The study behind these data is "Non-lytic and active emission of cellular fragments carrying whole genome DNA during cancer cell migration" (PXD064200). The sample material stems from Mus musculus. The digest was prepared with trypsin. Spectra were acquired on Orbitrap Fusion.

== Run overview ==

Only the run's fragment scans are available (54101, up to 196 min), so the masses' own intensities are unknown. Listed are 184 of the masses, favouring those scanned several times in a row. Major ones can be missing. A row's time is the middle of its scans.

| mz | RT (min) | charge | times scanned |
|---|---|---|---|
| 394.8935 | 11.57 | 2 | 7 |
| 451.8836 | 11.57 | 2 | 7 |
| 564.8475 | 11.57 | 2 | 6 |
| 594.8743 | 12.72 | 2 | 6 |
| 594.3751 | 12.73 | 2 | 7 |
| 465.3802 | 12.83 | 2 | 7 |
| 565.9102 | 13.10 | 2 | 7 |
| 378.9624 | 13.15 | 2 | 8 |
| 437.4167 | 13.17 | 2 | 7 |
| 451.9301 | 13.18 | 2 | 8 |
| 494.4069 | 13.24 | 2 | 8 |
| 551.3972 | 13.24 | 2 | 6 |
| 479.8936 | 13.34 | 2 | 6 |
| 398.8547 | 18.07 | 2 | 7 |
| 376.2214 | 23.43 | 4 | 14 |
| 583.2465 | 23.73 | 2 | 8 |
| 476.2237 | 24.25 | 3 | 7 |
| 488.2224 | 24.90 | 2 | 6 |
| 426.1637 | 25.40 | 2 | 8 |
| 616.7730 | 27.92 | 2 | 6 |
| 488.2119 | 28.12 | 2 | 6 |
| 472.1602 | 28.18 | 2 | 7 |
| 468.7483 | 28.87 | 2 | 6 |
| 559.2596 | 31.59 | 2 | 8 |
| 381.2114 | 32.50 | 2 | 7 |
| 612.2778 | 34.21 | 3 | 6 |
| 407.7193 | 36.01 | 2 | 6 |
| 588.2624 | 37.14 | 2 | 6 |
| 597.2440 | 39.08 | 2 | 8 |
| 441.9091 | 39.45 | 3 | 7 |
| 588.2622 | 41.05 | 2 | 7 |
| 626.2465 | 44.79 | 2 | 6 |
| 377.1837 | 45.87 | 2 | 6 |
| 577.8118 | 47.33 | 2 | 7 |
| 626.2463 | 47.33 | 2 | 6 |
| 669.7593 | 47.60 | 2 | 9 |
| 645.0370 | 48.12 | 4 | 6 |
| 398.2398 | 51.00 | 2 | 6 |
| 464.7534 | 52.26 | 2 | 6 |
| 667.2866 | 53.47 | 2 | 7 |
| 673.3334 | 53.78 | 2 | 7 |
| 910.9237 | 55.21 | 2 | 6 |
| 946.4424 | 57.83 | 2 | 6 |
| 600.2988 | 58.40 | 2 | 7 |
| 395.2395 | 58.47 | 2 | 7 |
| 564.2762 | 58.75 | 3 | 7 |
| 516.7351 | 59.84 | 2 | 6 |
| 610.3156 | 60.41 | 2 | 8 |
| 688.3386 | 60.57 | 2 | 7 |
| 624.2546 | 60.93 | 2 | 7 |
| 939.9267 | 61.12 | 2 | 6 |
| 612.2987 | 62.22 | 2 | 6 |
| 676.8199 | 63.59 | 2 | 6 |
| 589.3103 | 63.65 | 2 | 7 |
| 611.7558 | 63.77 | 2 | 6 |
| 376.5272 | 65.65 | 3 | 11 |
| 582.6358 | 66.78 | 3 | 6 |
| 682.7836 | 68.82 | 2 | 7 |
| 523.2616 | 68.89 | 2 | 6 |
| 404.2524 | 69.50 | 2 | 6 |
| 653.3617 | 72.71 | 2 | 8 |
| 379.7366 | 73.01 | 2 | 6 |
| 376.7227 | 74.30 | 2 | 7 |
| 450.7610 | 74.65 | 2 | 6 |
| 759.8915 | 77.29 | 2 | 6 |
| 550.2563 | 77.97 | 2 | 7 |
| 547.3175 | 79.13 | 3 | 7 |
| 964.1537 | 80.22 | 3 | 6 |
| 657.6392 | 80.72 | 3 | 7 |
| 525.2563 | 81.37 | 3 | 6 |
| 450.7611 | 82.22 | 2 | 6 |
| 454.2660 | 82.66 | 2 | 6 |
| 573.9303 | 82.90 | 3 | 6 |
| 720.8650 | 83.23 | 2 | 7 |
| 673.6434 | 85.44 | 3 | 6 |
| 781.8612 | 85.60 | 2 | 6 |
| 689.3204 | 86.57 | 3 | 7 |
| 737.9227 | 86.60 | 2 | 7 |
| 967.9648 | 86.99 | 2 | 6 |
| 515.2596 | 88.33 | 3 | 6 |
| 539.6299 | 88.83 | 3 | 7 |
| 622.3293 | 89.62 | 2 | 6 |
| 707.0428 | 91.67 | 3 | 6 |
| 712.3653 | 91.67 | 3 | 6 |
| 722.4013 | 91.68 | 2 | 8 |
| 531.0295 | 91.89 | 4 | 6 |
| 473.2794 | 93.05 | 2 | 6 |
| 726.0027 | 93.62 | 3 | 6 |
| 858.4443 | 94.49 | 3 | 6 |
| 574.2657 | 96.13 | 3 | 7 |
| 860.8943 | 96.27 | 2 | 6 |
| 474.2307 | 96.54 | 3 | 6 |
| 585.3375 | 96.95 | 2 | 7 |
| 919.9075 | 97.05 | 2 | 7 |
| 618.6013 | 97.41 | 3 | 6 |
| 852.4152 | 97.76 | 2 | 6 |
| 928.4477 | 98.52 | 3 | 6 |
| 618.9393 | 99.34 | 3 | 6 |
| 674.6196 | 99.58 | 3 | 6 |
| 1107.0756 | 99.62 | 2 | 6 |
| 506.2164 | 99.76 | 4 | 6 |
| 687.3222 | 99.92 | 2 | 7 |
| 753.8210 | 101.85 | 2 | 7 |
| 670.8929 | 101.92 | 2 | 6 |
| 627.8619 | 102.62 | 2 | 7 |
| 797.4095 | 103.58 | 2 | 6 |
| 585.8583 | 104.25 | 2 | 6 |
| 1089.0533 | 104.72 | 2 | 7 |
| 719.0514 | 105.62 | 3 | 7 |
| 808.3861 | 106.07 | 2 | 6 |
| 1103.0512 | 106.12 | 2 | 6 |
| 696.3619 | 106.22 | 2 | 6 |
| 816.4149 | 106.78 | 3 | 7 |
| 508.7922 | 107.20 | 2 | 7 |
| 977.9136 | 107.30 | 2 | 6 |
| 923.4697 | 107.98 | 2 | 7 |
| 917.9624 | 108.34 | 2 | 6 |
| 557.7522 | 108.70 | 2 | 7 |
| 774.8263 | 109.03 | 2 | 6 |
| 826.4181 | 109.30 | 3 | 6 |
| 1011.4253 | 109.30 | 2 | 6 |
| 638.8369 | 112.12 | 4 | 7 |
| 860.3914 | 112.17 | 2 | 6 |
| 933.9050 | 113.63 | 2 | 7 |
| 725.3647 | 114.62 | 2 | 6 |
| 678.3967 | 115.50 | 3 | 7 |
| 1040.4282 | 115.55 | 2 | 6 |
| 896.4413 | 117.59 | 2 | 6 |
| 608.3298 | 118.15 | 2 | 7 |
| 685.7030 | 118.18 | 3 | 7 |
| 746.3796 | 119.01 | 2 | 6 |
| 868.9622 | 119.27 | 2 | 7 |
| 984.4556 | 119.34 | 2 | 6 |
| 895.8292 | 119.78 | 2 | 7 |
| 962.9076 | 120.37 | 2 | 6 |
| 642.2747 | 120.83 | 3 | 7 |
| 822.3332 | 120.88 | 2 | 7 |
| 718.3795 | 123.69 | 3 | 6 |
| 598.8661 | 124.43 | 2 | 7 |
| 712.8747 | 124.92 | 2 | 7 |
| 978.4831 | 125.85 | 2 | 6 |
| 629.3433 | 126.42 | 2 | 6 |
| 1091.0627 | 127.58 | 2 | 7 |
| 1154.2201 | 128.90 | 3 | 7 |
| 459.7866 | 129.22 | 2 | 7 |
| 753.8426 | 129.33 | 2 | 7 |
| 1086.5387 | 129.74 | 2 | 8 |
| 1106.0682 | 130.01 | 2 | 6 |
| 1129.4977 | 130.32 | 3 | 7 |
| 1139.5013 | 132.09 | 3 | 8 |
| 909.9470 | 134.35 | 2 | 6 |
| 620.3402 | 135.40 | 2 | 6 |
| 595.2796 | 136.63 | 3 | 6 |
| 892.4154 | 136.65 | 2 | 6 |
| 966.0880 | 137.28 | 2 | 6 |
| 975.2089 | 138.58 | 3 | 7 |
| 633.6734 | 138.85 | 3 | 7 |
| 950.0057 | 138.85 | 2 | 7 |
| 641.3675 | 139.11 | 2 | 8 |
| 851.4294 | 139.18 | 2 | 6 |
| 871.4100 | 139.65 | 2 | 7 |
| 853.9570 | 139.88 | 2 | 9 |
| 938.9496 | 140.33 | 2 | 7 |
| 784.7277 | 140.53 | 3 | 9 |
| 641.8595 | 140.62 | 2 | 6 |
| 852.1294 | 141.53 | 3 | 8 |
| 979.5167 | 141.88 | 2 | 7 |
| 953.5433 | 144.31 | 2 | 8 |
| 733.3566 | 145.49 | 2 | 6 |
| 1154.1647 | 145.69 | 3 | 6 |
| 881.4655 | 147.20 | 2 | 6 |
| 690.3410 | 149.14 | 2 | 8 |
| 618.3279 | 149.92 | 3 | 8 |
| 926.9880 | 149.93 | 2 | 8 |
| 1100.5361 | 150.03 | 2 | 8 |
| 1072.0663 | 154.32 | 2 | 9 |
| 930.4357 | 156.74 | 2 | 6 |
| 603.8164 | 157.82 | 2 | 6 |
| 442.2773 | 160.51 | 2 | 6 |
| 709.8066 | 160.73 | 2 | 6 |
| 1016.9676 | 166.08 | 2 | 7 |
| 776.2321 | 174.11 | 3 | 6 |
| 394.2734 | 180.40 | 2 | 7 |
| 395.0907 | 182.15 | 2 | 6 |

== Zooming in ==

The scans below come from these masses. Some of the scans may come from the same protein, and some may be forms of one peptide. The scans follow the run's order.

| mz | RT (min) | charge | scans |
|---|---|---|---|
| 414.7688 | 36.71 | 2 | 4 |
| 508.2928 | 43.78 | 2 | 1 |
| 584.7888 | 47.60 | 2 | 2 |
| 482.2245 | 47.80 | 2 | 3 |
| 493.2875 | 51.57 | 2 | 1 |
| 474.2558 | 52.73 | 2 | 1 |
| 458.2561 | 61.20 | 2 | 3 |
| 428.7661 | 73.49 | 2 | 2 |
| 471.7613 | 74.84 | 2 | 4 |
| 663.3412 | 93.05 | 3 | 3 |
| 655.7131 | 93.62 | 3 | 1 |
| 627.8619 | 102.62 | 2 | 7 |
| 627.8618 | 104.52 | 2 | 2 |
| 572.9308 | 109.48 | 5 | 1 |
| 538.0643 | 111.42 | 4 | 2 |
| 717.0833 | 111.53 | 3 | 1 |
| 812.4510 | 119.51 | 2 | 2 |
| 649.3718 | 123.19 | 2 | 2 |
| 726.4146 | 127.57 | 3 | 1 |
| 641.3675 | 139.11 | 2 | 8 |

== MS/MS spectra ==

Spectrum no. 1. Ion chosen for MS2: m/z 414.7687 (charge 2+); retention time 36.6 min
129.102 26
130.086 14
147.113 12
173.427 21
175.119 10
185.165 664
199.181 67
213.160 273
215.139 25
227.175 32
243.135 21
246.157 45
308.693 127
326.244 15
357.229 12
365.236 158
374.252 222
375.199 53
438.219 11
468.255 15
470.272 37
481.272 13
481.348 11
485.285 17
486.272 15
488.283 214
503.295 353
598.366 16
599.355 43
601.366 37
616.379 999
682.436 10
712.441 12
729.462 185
Sequence: VLLEARK
Confidence: very high, 99%
Annotation: 616.379 -> y(5); 185.165 -> a(2); 503.295 -> y(4); 213.160 -> b(2); 374.252 -> y(3); 729.462 -> y(6); 365.236 -> y(6)++; 308.693 -> y(5)++; 199.181 -> internal LL-CO; 599.355 -> y(5)-NH3; 470.272 -> internal LEAR; 227.175 -> internal LL; 129.102 -> y(1)-H2O; 215.139 -> internal LE-CO; 243.135 -> internal LE; 485.285 -> y(4)-H2O; 598.366 -> y(5)-H2O; 486.272 -> y(4)-NH3; 326.244 -> b(3); 130.086 -> y(1)-NH3; 147.113 -> y(1); 357.229 -> y(3)-NH3; 712.441 -> y(6)-NH3

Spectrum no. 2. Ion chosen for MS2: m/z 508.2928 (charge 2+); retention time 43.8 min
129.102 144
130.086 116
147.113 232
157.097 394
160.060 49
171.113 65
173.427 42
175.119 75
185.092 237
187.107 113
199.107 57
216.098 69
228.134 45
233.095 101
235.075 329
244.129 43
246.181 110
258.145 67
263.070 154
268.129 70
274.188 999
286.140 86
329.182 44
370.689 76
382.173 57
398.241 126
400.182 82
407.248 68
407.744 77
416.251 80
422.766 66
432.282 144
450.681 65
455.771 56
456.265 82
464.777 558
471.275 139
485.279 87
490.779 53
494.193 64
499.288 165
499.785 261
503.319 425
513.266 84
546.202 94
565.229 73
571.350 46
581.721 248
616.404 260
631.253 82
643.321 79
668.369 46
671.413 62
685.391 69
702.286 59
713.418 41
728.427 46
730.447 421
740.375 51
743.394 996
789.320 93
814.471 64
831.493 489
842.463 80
Sequence: SPTNLAK(+58.01)VK
Confidence: moderate, 75%
Annotation: 464.777 -> y(8)++; 831.493 -> y(7); 503.319 -> y(4); 730.447 -> y(6); 157.097 -> a(2); 499.785 -> p-NH3++; 616.404 -> y(5); 185.092 -> b(2); 147.113 -> y(1); 499.288 -> p-H2O++; 129.102 -> y(1)-H2O; 432.282 -> y(3); 130.086 -> y(1)-NH3; 246.181 -> y(2); 286.140 -> b(3); 513.266 -> b(5); 456.265 -> y(8)-NH3++; 400.182 -> b(4); 416.251 -> y(7)++; 268.129 -> b(3)-H2O; 216.098 -> internal TN; 407.248 -> y(7)-H2O++; 258.145 -> a(3); 171.113 -> internal PT-CO; 814.471 -> y(7)-NH3; 199.107 -> internal PT; 382.173 -> b(4)-H2O; 455.771 -> y(8)-H2O++; 228.134 -> internal NL; 329.182 -> internal TNL; 713.418 -> y(6)-NH3

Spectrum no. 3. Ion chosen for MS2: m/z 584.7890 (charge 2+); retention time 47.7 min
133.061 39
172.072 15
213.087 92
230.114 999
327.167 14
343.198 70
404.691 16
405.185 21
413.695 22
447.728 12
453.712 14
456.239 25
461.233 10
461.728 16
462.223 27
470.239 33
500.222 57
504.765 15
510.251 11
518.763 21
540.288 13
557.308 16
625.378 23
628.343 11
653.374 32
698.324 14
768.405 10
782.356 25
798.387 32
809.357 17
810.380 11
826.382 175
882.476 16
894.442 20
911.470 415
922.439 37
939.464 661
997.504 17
Sequence: GNDGRPTQLPN
Confidence: very high, 99%
Annotation: 230.114 -> y(2); 939.464 -> b(9); 911.470 -> a(9); 826.382 -> b(8); 213.087 -> y(2)-NH3; 343.198 -> y(3); 500.222 -> b(5); 133.061 -> y(1); 922.439 -> b(9)-NH3; 470.239 -> b(9)++; 798.387 -> a(8); 413.695 -> b(8)++; 405.185 -> b(8)-NH3++; 518.763 -> b(10)++; 809.357 -> b(8)-NH3; 997.504 -> y(9); 404.691 -> b(8)-H2O++; 882.476 -> y(8); 461.728 -> b(9)-NH3++; 172.072 -> b(2); 327.167 -> internal PTQ; 698.324 -> b(7); 510.251 -> b(10)-NH3++; 461.233 -> b(9)-H2O++

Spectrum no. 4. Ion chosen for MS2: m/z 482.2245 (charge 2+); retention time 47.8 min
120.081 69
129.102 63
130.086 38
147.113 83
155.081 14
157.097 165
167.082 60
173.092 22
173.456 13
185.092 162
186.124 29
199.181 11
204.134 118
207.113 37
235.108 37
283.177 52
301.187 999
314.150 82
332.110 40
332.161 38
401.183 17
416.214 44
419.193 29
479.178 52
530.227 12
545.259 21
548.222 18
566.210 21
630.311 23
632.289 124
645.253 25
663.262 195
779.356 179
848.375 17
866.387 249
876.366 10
Sequence: PSFSEDPGK
Confidence: very high, 99%
Annotation: 301.187 -> y(3); 866.387 -> y(8); 663.262 -> b(6); 779.356 -> y(7); 157.097 -> a(2); 185.092 -> b(2); 632.289 -> y(6); 204.134 -> y(2); 147.113 -> y(1); 314.150 -> b(3)-H2O; 120.081 -> Imm-F; 129.102 -> y(1)-H2O; 167.082 -> b(2)-H2O; 479.178 -> internal FSED; 283.177 -> y(3)-H2O; 416.214 -> y(4); 332.110 -> internal SED; 130.086 -> y(1)-NH3; 332.161 -> b(3); 207.113 -> internal SF-CO; 235.108 -> internal SF; 419.193 -> b(4); 186.124 -> y(2)-H2O; 645.253 -> b(6)-H2O; 545.259 -> y(5); 401.183 -> b(4)-H2O; 848.375 -> y(8)-H2O; 155.081 -> internal PG; 530.227 -> b(5)-H2O

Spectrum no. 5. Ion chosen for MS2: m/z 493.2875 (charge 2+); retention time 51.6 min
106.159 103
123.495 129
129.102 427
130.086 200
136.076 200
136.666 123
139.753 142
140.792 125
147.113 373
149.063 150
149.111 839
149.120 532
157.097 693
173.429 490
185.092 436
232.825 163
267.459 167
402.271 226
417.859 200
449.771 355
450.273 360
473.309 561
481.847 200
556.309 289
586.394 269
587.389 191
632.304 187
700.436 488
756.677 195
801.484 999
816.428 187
Sequence: SPTNLAK(+27.99)VK
Confidence: high, 90%
Annotation: 801.484 -> y(7); 157.097 -> a(2); 473.309 -> y(4); 700.436 -> y(6); 185.092 -> b(2); 129.102 -> y(1)-H2O; 147.113 -> y(1); 450.273 -> y(8)++ 13C; 449.771 -> y(8)++; 586.394 -> y(5); 402.271 -> y(3); 130.086 -> y(1)-NH3

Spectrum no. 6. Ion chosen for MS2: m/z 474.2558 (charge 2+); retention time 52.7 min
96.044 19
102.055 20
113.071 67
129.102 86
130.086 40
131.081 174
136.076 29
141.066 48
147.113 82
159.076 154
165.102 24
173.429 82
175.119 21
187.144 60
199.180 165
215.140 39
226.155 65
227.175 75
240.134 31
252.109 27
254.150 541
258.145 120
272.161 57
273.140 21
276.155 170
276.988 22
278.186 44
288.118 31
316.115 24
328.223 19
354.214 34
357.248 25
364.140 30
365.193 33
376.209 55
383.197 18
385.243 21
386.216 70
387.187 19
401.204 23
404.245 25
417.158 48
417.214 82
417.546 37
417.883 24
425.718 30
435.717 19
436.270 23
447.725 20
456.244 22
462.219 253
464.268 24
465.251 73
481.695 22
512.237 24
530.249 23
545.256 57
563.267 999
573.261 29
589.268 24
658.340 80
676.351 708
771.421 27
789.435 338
Sequence: GTLLTGEEK
Confidence: very high, 99%
Annotation: 563.267 -> y(5); 676.351 -> y(6); 254.150 -> b(3)-H2O; 789.435 -> y(7); 462.219 -> y(4); 131.081 -> a(2); 276.155 -> y(2); 199.180 -> internal LL-CO; 159.076 -> b(2); 258.145 -> y(2)-H2O; 129.102 -> y(1)-H2O; 147.113 -> y(1); 658.340 -> y(6)-H2O; 227.175 -> internal LL; 465.251 -> p-H2O++; 386.216 -> y(7)-H2O++; 187.144 -> internal TL-CO; 545.256 -> y(5)-H2O; 272.161 -> b(3); 141.066 -> b(2)-H2O; 130.086 -> y(1)-NH3; 215.140 -> internal TL; 288.118 -> internal TGE; 771.421 -> y(7)-H2O; 357.248 -> a(4); 316.115 -> internal GEE; 401.204 -> internal LTGE; 385.243 -> b(4); 102.055 -> Imm-E; 387.187 -> y(3)-H2O; 328.223 -> internal TLL

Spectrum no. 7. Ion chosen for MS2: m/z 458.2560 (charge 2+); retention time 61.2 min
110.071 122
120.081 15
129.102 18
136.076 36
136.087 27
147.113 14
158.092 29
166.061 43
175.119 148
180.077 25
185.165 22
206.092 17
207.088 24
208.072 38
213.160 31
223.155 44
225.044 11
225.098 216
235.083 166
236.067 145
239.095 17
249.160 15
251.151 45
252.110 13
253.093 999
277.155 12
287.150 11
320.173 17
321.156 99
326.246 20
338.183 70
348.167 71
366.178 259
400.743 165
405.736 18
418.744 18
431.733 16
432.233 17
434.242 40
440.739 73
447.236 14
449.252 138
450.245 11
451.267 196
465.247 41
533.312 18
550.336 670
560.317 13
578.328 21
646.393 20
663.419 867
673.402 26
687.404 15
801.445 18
Sequence: N(+0.98)HLVLYR
Confidence: very high, 99%
Annotation: 253.093 -> b(2); 663.419 -> y(5); 550.336 -> y(4); 366.178 -> b(3); 225.098 -> a(2); 451.267 -> y(3); 235.083 -> b(2)-H2O; 400.743 -> y(6)++; 175.119 -> y(1); 236.067 -> b(2)-NH3; 449.252 -> p-H2O++; 110.071 -> Imm-H; 321.156 -> y(2)-NH3; 348.167 -> b(3)-H2O; 338.183 -> y(2); 251.151 -> internal HL; 223.155 -> internal HL-CO; 465.247 -> b(4); 434.242 -> y(3)-NH3; 136.076 -> Imm-Y; 213.160 -> internal LV; 158.092 -> y(1)-NH3; 185.165 -> internal LV-CO; 578.328 -> b(5); 646.393 -> y(5)-NH3; 326.246 -> internal LVL; 533.312 -> y(4)-NH3; 320.173 -> y(2)-H2O; 249.160 -> internal LY-CO; 447.236 -> b(4)-H2O; 560.317 -> b(5)-H2O; 277.155 -> internal LY

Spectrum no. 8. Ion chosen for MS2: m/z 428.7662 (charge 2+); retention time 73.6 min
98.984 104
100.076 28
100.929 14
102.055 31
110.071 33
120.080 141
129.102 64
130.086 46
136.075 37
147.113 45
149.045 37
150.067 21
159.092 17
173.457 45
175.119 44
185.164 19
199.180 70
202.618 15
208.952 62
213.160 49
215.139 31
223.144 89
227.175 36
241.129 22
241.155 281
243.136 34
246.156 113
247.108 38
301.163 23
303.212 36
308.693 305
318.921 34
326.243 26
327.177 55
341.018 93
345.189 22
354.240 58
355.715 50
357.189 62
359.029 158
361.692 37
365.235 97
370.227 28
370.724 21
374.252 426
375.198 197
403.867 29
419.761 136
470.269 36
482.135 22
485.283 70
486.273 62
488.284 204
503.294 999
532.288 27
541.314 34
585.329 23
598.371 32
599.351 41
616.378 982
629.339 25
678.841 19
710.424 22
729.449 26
Against scan 1, this peptide measures about 28.00 Da heavier. Shared peaks include scan 1's y(1), y(3), y(4), y(5), y(5)++ and y(6)++. Shifted by that mass: scan 1's b(2) to 241.155, b(3) to 354.240.
Sequence: (+27.99)-VLLEARK
Confidence: moderate, 80%
Annotation: 503.294 -> y(4); 616.378 -> y(5); 374.252 -> y(3); 308.693 -> y(5)++; 241.155 -> b(2); 419.761 -> p-H2O++; 365.235 -> y(6)++; 223.144 -> b(2)-H2O; 485.283 -> y(4)-H2O; 199.180 -> internal LL-CO; 129.102 -> y(1)-H2O; 357.189 -> internal EAR; 486.273 -> y(4)-NH3; 354.240 -> b(3); 355.715 -> b(6)++; 213.160 -> a(2); 130.086 -> y(1)-NH3; 147.113 -> y(1); 599.351 -> y(5)-NH3; 303.212 -> y(2); 227.175 -> internal LL; 470.269 -> internal LEAR; 243.136 -> internal LE; 598.371 -> y(5)-H2O; 215.139 -> internal LE-CO; 102.055 -> Imm-E; 100.076 -> a(1); 326.243 -> a(3); 710.424 -> b(6)

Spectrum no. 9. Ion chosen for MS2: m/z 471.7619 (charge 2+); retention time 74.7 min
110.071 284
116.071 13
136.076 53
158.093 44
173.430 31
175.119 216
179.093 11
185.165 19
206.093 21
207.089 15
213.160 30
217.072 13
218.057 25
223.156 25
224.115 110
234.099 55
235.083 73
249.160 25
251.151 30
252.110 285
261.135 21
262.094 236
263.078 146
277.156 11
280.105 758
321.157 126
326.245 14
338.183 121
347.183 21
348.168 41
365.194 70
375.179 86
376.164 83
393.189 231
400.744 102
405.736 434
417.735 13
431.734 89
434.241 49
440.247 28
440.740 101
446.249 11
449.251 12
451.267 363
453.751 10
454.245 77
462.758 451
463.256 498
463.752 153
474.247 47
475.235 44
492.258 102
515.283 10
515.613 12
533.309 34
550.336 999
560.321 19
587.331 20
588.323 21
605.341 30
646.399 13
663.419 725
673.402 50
Relative to scan 7, this peptide measures about 27.01 Da heavier. The peaks in common include that scan's y(1), y(2), y(3), y(4), y(5) and y(6)++. Shifted by that mass: scan 7's b(2) to 280.105, b(3) to 393.189, b(4) to 492.258, b(5) to 605.341.
Sequence: (+27.99)-NHLVLYR
Confidence: high, 85%
Annotation: 550.336 -> y(4); 280.105 -> b(2); 663.419 -> y(5); 463.256 -> p-H2O++ 13C; 462.758 -> p-H2O++; 451.267 -> y(3); 252.110 -> a(2); 110.071 -> Imm-H; 262.094 -> b(2)-H2O; 393.189 -> b(3); 175.119 -> y(1); 263.078 -> b(2)-NH3; 321.157 -> y(2)-NH3; 338.183 -> y(2); 400.744 -> y(6)++; 492.258 -> b(4); 375.179 -> b(3)-H2O; 376.164 -> b(3)-NH3; 365.194 -> a(3); 136.076 -> Imm-Y; 434.241 -> y(3)-NH3; 474.247 -> b(4)-H2O; 158.093 -> y(1)-NH3; 475.235 -> b(4)-NH3; 533.309 -> y(4)-NH3; 605.341 -> b(5); 251.151 -> internal HL; 213.160 -> internal LV; 249.160 -> internal LY-CO; 223.156 -> internal HL-CO; 587.331 -> b(5)-H2O; 185.165 -> internal LV-CO; 326.245 -> internal LVL; 646.399 -> y(5)-NH3; 277.156 -> internal LY

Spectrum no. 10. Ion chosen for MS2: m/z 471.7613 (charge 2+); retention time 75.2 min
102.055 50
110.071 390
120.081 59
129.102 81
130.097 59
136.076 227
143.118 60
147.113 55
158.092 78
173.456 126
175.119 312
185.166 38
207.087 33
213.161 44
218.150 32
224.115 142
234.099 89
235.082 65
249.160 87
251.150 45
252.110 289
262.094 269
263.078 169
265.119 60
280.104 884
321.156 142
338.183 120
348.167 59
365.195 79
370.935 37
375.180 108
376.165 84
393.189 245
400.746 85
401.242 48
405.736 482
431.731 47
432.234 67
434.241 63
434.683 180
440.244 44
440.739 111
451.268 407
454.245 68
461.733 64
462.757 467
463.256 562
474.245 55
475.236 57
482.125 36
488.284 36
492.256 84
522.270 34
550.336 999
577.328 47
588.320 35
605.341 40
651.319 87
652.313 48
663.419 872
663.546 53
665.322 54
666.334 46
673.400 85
Same precursor as scan 9 and at about the same time. Shared peaks include scan 9's b(4), b(5), y(1), y(2), y(3), y(4), y(5) and y(6)++.
Sequence: (+27.99)-NHLVLYR
Confidence: moderate, 80%
Annotation: 550.336 -> y(4); 280.104 -> b(2); 663.419 -> y(5); 462.757 -> p-H2O++; 451.268 -> y(3); 110.071 -> Imm-H; 175.119 -> y(1); 252.110 -> a(2); 262.094 -> b(2)-H2O; 393.189 -> b(3); 136.076 -> Imm-Y; 263.078 -> b(2)-NH3; 321.156 -> y(2)-NH3; 338.183 -> y(2); 375.180 -> b(3)-H2O; 400.746 -> y(6)++; 492.256 -> b(4); 376.165 -> b(3)-NH3; 365.195 -> a(3); 158.092 -> y(1)-NH3; 434.241 -> y(3)-NH3; 475.236 -> b(4)-NH3; 474.245 -> b(4)-H2O; 251.150 -> internal HL; 213.161 -> internal LV; 605.341 -> b(5); 185.166 -> internal LV-CO; 588.320 -> b(5)-NH3

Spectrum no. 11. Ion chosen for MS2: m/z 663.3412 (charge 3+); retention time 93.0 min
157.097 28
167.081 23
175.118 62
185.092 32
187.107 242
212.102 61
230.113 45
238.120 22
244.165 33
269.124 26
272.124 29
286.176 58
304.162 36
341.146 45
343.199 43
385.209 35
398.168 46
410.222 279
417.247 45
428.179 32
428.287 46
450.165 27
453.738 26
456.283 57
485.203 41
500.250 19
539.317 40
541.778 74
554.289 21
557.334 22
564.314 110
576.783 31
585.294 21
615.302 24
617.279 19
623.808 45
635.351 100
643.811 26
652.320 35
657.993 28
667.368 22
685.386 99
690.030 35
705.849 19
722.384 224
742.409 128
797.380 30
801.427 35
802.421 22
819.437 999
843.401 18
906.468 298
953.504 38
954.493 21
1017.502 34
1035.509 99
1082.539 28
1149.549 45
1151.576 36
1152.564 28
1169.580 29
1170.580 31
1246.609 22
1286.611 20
Sequence: VK(+58.01)GITQGPNESPSAFLER
Confidence: moderate, 70%
Annotation: 819.437 -> y(7); 906.468 -> y(8); 410.222 -> y(7)++; 722.384 -> y(6); 742.409 -> b(7); 564.314 -> y(4); 635.351 -> y(5); 1035.509 -> y(9); 685.386 -> b(6); 541.778 -> b(10)++; 175.118 -> y(1); 212.102 -> internal PN; 286.176 -> b(2); 456.283 -> b(4); 398.168 -> internal GPNE; 428.287 -> a(4); 417.247 -> y(3); 1149.549 -> y(10); 623.808 -> y(11)++; 341.146 -> internal PNE; 230.113 -> internal TQ; 343.199 -> b(3); 539.317 -> b(5)-H2O; 953.504 -> b(9); 304.162 -> y(2); 1151.576 -> b(11)-H2O; 801.427 -> y(7)-H2O; 652.320 -> y(12)++; 1017.502 -> y(9)-H2O; 428.179 -> internal PNES; 185.092 -> internal SP; 1170.580 -> b(11) 13C; 576.783 -> b(11)-NH3++; 1169.580 -> b(11); 272.124 -> internal SPS; 1082.539 -> b(10); 157.097 -> internal SP-CO; 1152.564 -> b(11)-NH3; 643.811 -> y(12)-NH3++; 269.124 -> internal GPN; 453.738 -> y(8)++; 167.081 -> internal SP-H2O; 557.334 -> b(5); 1246.609 -> y(11); 585.294 -> b(11)++; 1286.611 -> y(12)-NH3

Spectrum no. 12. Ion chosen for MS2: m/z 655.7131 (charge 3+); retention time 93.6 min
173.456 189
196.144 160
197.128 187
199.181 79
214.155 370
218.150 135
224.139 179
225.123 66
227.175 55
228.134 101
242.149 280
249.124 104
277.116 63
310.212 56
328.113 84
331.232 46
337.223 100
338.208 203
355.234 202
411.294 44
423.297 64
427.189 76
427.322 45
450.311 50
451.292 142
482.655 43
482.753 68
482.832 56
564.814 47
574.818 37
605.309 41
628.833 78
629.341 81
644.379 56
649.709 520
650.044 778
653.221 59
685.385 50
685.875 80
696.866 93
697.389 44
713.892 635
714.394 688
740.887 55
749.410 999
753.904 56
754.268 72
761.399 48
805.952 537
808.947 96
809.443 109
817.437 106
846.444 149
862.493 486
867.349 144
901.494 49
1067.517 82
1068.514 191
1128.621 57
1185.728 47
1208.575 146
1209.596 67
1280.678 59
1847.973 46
Sequence: QLLLAGLQNAGRSPTNLAK
Confidence: very high, 99%
Annotation: 749.410 -> y(15)++; 650.044 -> p-H2O+++ 13C; 714.394 -> y(14)++ 13C; 713.892 -> y(14)++; 805.952 -> y(16)++; 649.709 -> p-H2O+++; 862.493 -> y(17)++; 214.155 -> a(2); 242.149 -> b(2); 338.208 -> b(3)-NH3; 355.234 -> b(3); 224.139 -> b(2)-H2O; 451.292 -> b(4)-NH3; 218.150 -> y(2); 809.443 -> b(16)-NH3++; 228.134 -> internal NL; 337.223 -> b(3)-H2O; 808.947 -> b(16)-H2O++; 199.181 -> internal LL-CO; 628.833 -> y(12)++; 225.123 -> b(2)-NH3; 1128.621 -> y(11); 227.175 -> internal LL; 685.385 -> y(13)++; 450.311 -> b(4)-H2O; 901.494 -> b(18)-NH3++; 564.814 -> y(11)++; 331.232 -> y(3); 411.294 -> internal LLLA

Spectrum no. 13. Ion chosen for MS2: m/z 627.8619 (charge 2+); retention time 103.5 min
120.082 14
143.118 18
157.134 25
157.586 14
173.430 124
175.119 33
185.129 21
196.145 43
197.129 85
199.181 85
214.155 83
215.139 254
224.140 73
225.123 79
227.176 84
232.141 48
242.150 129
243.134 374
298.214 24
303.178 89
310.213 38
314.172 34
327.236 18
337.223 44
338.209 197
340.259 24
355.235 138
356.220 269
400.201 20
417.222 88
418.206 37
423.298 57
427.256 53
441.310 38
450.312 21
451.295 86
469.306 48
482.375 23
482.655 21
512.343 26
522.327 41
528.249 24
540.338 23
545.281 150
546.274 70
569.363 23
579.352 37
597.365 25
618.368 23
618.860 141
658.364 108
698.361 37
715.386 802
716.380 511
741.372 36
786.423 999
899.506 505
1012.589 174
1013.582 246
Sequence: Q(+0.98)LLLAGLQNAGR
Confidence: very high, 98%
Annotation: 786.423 -> y(8); 715.386 -> y(7); 899.506 -> y(9); 243.134 -> b(2); 356.220 -> b(3); 215.139 -> a(2); 338.209 -> b(3)-H2O; 1012.589 -> y(10); 545.281 -> y(5); 618.860 -> p-H2O++; 355.235 -> internal LLAG; 242.150 -> internal LQ; 658.364 -> y(6); 303.178 -> y(3); 417.222 -> y(4); 451.295 -> b(4)-H2O; 199.181 -> internal LL-CO; 227.176 -> internal LL; 214.155 -> internal LQ-CO; 225.123 -> b(2)-H2O; 232.141 -> y(2); 469.306 -> b(4); 522.327 -> b(5)-H2O; 441.310 -> a(4); 698.361 -> y(7)-NH3; 579.352 -> b(6)-H2O; 175.119 -> y(1); 512.343 -> a(5); 157.134 -> internal LA-CO; 597.365 -> b(6); 528.249 -> y(5)-NH3; 340.259 -> internal LLL; 298.214 -> internal LLA; 569.363 -> a(6); 540.338 -> b(5); 185.129 -> internal LA

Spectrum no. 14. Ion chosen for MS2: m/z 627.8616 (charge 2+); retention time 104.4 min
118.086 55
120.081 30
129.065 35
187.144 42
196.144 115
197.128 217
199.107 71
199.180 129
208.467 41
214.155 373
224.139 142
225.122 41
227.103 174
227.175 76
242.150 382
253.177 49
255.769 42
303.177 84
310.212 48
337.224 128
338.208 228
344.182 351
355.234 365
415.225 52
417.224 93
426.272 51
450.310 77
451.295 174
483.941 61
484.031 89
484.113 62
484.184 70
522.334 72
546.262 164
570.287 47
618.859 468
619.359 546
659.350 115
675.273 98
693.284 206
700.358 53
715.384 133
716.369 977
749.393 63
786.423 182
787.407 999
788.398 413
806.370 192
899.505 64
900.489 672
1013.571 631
Sequence: QLLLAGLQN(+0.98)AGR
Confidence: low, 60%
Also possible: QLLLAGLQ(+0.98)NAGR - very low, 35%
Annotation for the first candidate: 787.407 -> y(8); 716.369 -> y(7); 900.489 -> y(9); 1013.571 -> y(10); 619.359 -> p-H2O++ 13C; 618.859 -> p-H2O++; 242.150 -> b(2); 214.155 -> a(2); 355.234 -> b(3); 338.208 -> b(3)-NH3; 451.295 -> b(4)-NH3; 546.262 -> y(5); 224.139 -> b(2)-H2O; 199.180 -> internal LL-CO; 337.224 -> b(3)-H2O; 659.350 -> y(6); 303.177 -> y(3); 450.310 -> b(4)-H2O; 227.175 -> internal LL; 522.334 -> b(5)-NH3; 225.122 -> b(2)-NH3; 129.065 -> internal AG

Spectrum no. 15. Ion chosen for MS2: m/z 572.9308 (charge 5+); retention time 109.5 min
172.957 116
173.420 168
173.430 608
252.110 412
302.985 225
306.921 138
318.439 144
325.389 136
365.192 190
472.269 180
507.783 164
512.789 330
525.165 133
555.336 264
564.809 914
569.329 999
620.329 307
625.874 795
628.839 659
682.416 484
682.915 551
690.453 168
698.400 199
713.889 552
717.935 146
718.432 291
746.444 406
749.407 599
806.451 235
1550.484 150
Against scan 12, this peptide measures about 895.50 Da heavier. The peaks in common include scan 12's y(11)++, y(12)++, y(14)++ and y(15)++.
Sequence: NHLVLYRQLLLAGLQNAGRSPTNLAK
Confidence: high, 90%
Annotation: 569.329 -> b(9)++; 564.809 -> y(11)++; 625.874 -> b(10)++; 628.839 -> y(12)++; 749.407 -> y(15)++; 713.889 -> y(14)++; 682.915 -> b(11)++ 13C; 682.416 -> b(11)++; 252.110 -> b(2); 746.444 -> b(13)++; 512.789 -> b(8)++; 620.329 -> y(12)-NH3++; 365.192 -> b(3); 472.269 -> y(9)++; 507.783 -> y(10)++; 717.935 -> b(12)++

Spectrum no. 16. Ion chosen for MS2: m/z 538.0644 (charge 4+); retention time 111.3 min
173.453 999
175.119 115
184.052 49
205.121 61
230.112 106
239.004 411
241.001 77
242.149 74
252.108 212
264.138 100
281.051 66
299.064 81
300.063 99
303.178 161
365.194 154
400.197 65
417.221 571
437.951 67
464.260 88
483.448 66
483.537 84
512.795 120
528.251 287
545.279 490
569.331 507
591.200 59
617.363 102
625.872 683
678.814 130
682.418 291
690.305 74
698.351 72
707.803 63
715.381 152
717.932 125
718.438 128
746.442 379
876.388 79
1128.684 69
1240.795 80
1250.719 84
Compared with scan 15, this peptide measures about 711.39 Da lighter. The peaks in common include scan 15's b(2), b(3), b(8)++, b(9)++, b(10)++, b(11)++, b(12)++ and b(13)++.
Sequence: NHLVLYRQLLLAGLQNAGR
Confidence: very high, 99%
Annotation: 625.872 -> b(10)++; 417.221 -> y(4); 569.331 -> b(9)++; 545.279 -> y(5); 746.442 -> b(13)++; 682.418 -> b(11)++; 528.251 -> y(5)-NH3; 252.108 -> b(2); 303.178 -> y(3); 365.194 -> b(3); 715.381 -> y(7); 718.438 -> b(12)++ 13C; 717.932 -> b(12)++; 512.795 -> b(8)++; 175.119 -> y(1); 617.363 -> b(10)-NH3++; 464.260 -> b(4); 242.149 -> internal QL; 698.351 -> y(7)-NH3; 400.197 -> y(4)-NH3

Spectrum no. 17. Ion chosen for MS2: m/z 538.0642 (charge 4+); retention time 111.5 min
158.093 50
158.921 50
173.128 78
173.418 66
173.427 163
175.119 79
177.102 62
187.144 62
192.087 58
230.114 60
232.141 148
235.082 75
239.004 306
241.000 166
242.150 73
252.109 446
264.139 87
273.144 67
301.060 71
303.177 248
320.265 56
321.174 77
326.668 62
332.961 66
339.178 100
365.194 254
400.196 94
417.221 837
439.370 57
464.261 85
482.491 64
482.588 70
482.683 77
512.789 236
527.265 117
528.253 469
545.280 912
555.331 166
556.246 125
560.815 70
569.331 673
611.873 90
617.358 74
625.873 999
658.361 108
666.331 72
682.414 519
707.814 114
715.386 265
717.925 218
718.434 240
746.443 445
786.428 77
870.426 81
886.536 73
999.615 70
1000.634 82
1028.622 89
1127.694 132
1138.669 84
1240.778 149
Same precursor as scan 16 and at about the same time. Shared peaks include that scan's b(10)++, b(11)++, b(13)++, y(1), y(3), y(4), y(5) and y(7).
Sequence: NHLVLYRQLLLAGLQNAGR
Confidence: very high, 99%
Annotation: 625.873 -> b(10)++; 545.280 -> y(5); 417.221 -> y(4); 569.331 -> b(9)++; 682.414 -> b(11)++; 528.253 -> y(5)-NH3; 252.109 -> b(2); 746.443 -> b(13)++; 715.386 -> y(7); 365.194 -> b(3); 303.177 -> y(3); 512.789 -> b(8)++; 232.141 -> y(2); 658.361 -> y(6); 400.196 -> y(4)-NH3; 464.261 -> b(4); 175.119 -> y(1); 321.174 -> y(6)-NH3++; 786.428 -> y(8); 235.082 -> b(2)-NH3; 617.358 -> b(10)-NH3++; 242.150 -> internal QL; 560.815 -> b(9)-NH3++; 273.144 -> y(5)++; 158.093 -> y(1)-NH3

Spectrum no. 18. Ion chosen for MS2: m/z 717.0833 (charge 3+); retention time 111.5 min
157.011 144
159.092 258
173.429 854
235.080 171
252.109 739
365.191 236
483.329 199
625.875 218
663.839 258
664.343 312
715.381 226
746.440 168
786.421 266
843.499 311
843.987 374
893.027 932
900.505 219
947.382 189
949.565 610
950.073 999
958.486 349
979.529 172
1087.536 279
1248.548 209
The same neutral mass as scan 17, in a different charge state and at about the same time. Recurring here: that scan's b(2), b(3), b(10)++, b(13)++, y(7) and y(8).
Sequence: NHLVLYRQLLLAGLQNAGR
Confidence: high, 90%
Annotation: 950.073 -> y(17)++ 13C; 893.027 -> y(16)++; 252.109 -> b(2); 949.565 -> y(17)++; 843.499 -> y(15)++; 786.421 -> y(8); 365.191 -> b(3); 715.381 -> y(7); 625.875 -> b(10)++; 235.080 -> b(2)-NH3; 746.440 -> b(13)++

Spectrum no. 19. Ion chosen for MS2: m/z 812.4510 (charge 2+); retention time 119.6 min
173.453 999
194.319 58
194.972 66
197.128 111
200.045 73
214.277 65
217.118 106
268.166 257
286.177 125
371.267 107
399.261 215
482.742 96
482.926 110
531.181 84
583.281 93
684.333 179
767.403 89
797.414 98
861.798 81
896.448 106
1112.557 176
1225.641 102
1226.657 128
Sequence: LTALIESVLTTHQPT
Confidence: very high, 99%
Annotation: 268.166 -> b(3)-H2O; 399.261 -> b(4); 684.333 -> y(6); 1112.557 -> y(10); 286.177 -> b(3); 197.128 -> b(2)-H2O; 371.267 -> a(4); 217.118 -> y(2); 1225.641 -> y(11); 797.414 -> y(7); 583.281 -> y(5)

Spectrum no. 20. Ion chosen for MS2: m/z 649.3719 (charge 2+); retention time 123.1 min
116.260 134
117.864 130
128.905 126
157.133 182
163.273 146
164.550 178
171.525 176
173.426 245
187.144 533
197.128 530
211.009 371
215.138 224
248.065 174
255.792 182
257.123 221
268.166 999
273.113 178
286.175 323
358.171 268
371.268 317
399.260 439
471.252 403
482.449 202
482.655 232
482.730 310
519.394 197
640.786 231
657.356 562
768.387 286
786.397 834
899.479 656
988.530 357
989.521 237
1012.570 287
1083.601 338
Compared with scan 19, the neutral mass is about 326.16 Da lighter. The peaks in common include that scan's b(3) and b(4). Moved by the same mass: that scan's y(5) to 257.123 (y(2) here), y(6) to 358.171 (y(3) here), y(7) to 471.252 (y(4) here), y(10) to 786.397 (y(7) here), y(11) to 899.479 (y(8) here).
Sequence: LTALIESVLTTH
Confidence: very high, 99%
Annotation: 268.166 -> b(3)-H2O; 786.397 -> y(7); 899.479 -> y(8); 657.356 -> y(6); 187.144 -> a(2); 197.128 -> b(2)-H2O; 399.260 -> b(4); 471.252 -> y(4); 1083.601 -> y(10); 286.175 -> b(3); 1012.570 -> y(9); 768.387 -> y(7)-H2O; 358.171 -> y(3); 215.138 -> b(2); 257.123 -> y(2)

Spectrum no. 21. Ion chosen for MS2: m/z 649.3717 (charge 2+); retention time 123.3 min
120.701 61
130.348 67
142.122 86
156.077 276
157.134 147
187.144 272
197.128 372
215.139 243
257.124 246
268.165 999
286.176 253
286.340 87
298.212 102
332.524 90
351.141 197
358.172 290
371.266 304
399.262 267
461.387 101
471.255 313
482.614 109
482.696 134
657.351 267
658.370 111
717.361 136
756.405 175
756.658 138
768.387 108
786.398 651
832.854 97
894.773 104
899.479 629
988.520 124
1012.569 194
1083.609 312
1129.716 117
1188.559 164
Same precursor as scan 20 and at about the same time. Shared peaks include that scan's y(2), y(3), y(4), y(6), y(7), y(8), y(9) and y(10).
Sequence: LTALIESVLTTH
Confidence: very high, 99%
Annotation: 268.165 -> b(3)-H2O; 786.398 -> y(7); 899.479 -> y(8); 197.128 -> b(2)-H2O; 471.255 -> y(4); 1083.609 -> y(10); 371.266 -> a(4); 358.172 -> y(3); 156.077 -> y(1); 187.144 -> a(2); 399.262 -> b(4); 657.351 -> y(6); 286.176 -> b(3); 257.124 -> y(2); 215.139 -> b(2); 1012.569 -> y(9); 768.387 -> y(7)-H2O; 298.212 -> internal ALI

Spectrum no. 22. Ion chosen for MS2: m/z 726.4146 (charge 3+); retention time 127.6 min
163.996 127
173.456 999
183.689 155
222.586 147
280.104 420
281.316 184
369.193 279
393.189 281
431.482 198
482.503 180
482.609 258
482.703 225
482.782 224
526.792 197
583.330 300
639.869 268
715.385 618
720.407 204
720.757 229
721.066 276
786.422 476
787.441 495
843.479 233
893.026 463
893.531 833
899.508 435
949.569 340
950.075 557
Sequence: (+27.99)-NHLVLYRQLLLAGLQNAGR
Confidence: very low, 35%
Annotation: 893.531 -> y(16)++ 13C; 715.385 -> y(7); 950.075 -> y(17)++ 13C; 786.422 -> y(8); 893.026 -> y(16)++; 899.508 -> y(9); 280.104 -> b(2); 949.569 -> y(17)++; 583.330 -> b(9)++; 393.189 -> b(3); 639.869 -> b(10)++; 720.407 -> p-H2O+++; 526.792 -> b(8)++

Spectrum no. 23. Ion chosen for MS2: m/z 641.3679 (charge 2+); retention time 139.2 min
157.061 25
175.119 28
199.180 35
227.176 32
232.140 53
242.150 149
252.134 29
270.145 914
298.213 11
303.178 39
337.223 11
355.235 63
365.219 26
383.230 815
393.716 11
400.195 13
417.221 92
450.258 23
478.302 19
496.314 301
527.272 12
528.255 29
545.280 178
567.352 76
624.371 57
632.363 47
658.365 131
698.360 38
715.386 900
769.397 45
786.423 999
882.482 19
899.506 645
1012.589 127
Relative to scan 13, this peptide measures about 27.01 Da heavier. Shared peaks include scan 13's y(3), y(4), y(5), y(6), y(7), y(8), y(9) and y(10). Shifted by that mass: scan 13's b(2) to 270.145, b(3) to 383.230, b(4) to 496.314, b(5) to 567.352, b(6) to 624.371.
Sequence: (+27.99)-QLLLAGLQNAGR
Confidence: high, 90%
Annotation: 786.423 -> y(8); 270.145 -> b(2); 715.386 -> y(7); 383.230 -> b(3); 899.506 -> y(9); 496.314 -> b(4); 545.280 -> y(5); 242.150 -> a(2); 658.365 -> y(6); 1012.589 -> y(10); 417.221 -> y(4); 567.352 -> b(5); 355.235 -> a(3); 624.371 -> b(6); 232.140 -> y(2); 632.363 -> p-H2O++; 769.397 -> y(8)-NH3; 303.178 -> y(3); 698.360 -> y(7)-NH3; 199.180 -> internal LL-CO; 227.176 -> internal LL; 528.255 -> y(5)-NH3; 252.134 -> b(2)-H2O; 175.119 -> y(1); 365.219 -> b(3)-H2O; 157.061 -> b(1); 450.258 -> y(9)++; 478.302 -> b(4)-H2O; 882.482 -> y(9)-NH3; 400.195 -> y(4)-NH3; 393.716 -> y(8)++; 298.213 -> internal LLA

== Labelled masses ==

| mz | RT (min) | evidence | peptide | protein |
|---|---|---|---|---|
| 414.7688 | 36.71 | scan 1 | VLLEARK | Gag-Pol polyprotein (A0A7S8ZXC7) |
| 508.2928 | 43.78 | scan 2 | SPTNLAK(+58.01)VK (uncertain) | Gag-Pol polyprotein (A0A7S8ZXC7), if the peptide is right |
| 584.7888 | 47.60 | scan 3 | GNDGRPTQLPN | Gag-Pol polyprotein (A0A7S8ZXC7) |
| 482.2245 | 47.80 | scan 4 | PSFSEDPGK | Gag-Pol polyprotein (A0A7S8ZXC7) |
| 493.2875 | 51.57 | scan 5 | SPTNLAK(+27.99)VK | Gag-Pol polyprotein (A0A7S8ZXC7) |
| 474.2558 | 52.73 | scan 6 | GTLLTGEEK | Gag-Pol polyprotein (A0A7S8ZXC7) |
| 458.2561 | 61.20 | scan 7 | N(+0.98)HLVLYR | Gag-Pol polyprotein (A0A7S8ZXC7) |
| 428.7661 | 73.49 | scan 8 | (+27.99)-VLLEARK (uncertain) | Gag-Pol polyprotein (A0A7S8ZXC7), if the peptide is right |
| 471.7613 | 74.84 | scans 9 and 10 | (+27.99)-NHLVLYR | Gag-Pol polyprotein (A0A7S8ZXC7) |
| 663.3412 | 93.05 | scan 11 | VK(+58.01)GITQGPNESPSAFLER (uncertain) | Gag-Pol polyprotein (A0A7S8ZXC7), if the peptide is right |
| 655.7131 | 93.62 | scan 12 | QLLLAGLQNAGRSPTNLAK | Gag-Pol polyprotein (A0A7S8ZXC7) |
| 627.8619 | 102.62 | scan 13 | Q(+0.98)LLLAGLQNAGR | Gag-Pol polyprotein (A0A7S8ZXC7) |
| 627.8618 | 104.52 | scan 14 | QLLLAGLQN(+0.98)AGR (site uncertain) | Gag-Pol polyprotein (A0A7S8ZXC7) |
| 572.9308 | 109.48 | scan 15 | NHLVLYRQLLLAGLQNAGRSPTNLAK | Gag-Pol polyprotein (A0A7S8ZXC7) |
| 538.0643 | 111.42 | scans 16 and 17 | NHLVLYRQLLLAGLQNAGR | Gag-Pol polyprotein (A0A7S8ZXC7) |
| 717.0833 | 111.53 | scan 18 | NHLVLYRQLLLAGLQNAGR | Gag-Pol polyprotein (A0A7S8ZXC7) |
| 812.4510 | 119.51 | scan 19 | LTALIESVLTTHQPT | Gag-Pol polyprotein (A0A7S8ZXC7) |
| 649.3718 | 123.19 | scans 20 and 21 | LTALIESVLTTH | Gag-Pol polyprotein (A0A7S8ZXC7) |
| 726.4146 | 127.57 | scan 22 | (+27.99)-NHLVLYRQLLLAGLQNAGR (only a guess) | Gag-Pol polyprotein (A0A7S8ZXC7), if the peptide is right |
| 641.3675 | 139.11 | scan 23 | (+27.99)-QLLLAGLQNAGR | Gag-Pol polyprotein (A0A7S8ZXC7) |

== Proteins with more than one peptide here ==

- Scans 1, 3, 4, 5, 6, 7, 9, 12, 13, 14, 15, 16, 17, 18, 19, 20, 21 and 23: 12 peptides of Gag-Pol polyprotein (A0A7S8ZXC7). These scans cover residues 242-265, 274-282, 285-291, 295-305 and 327-354 of its 1734 residues. Scans 2, 8, 10, 11 and 22 may belong here too.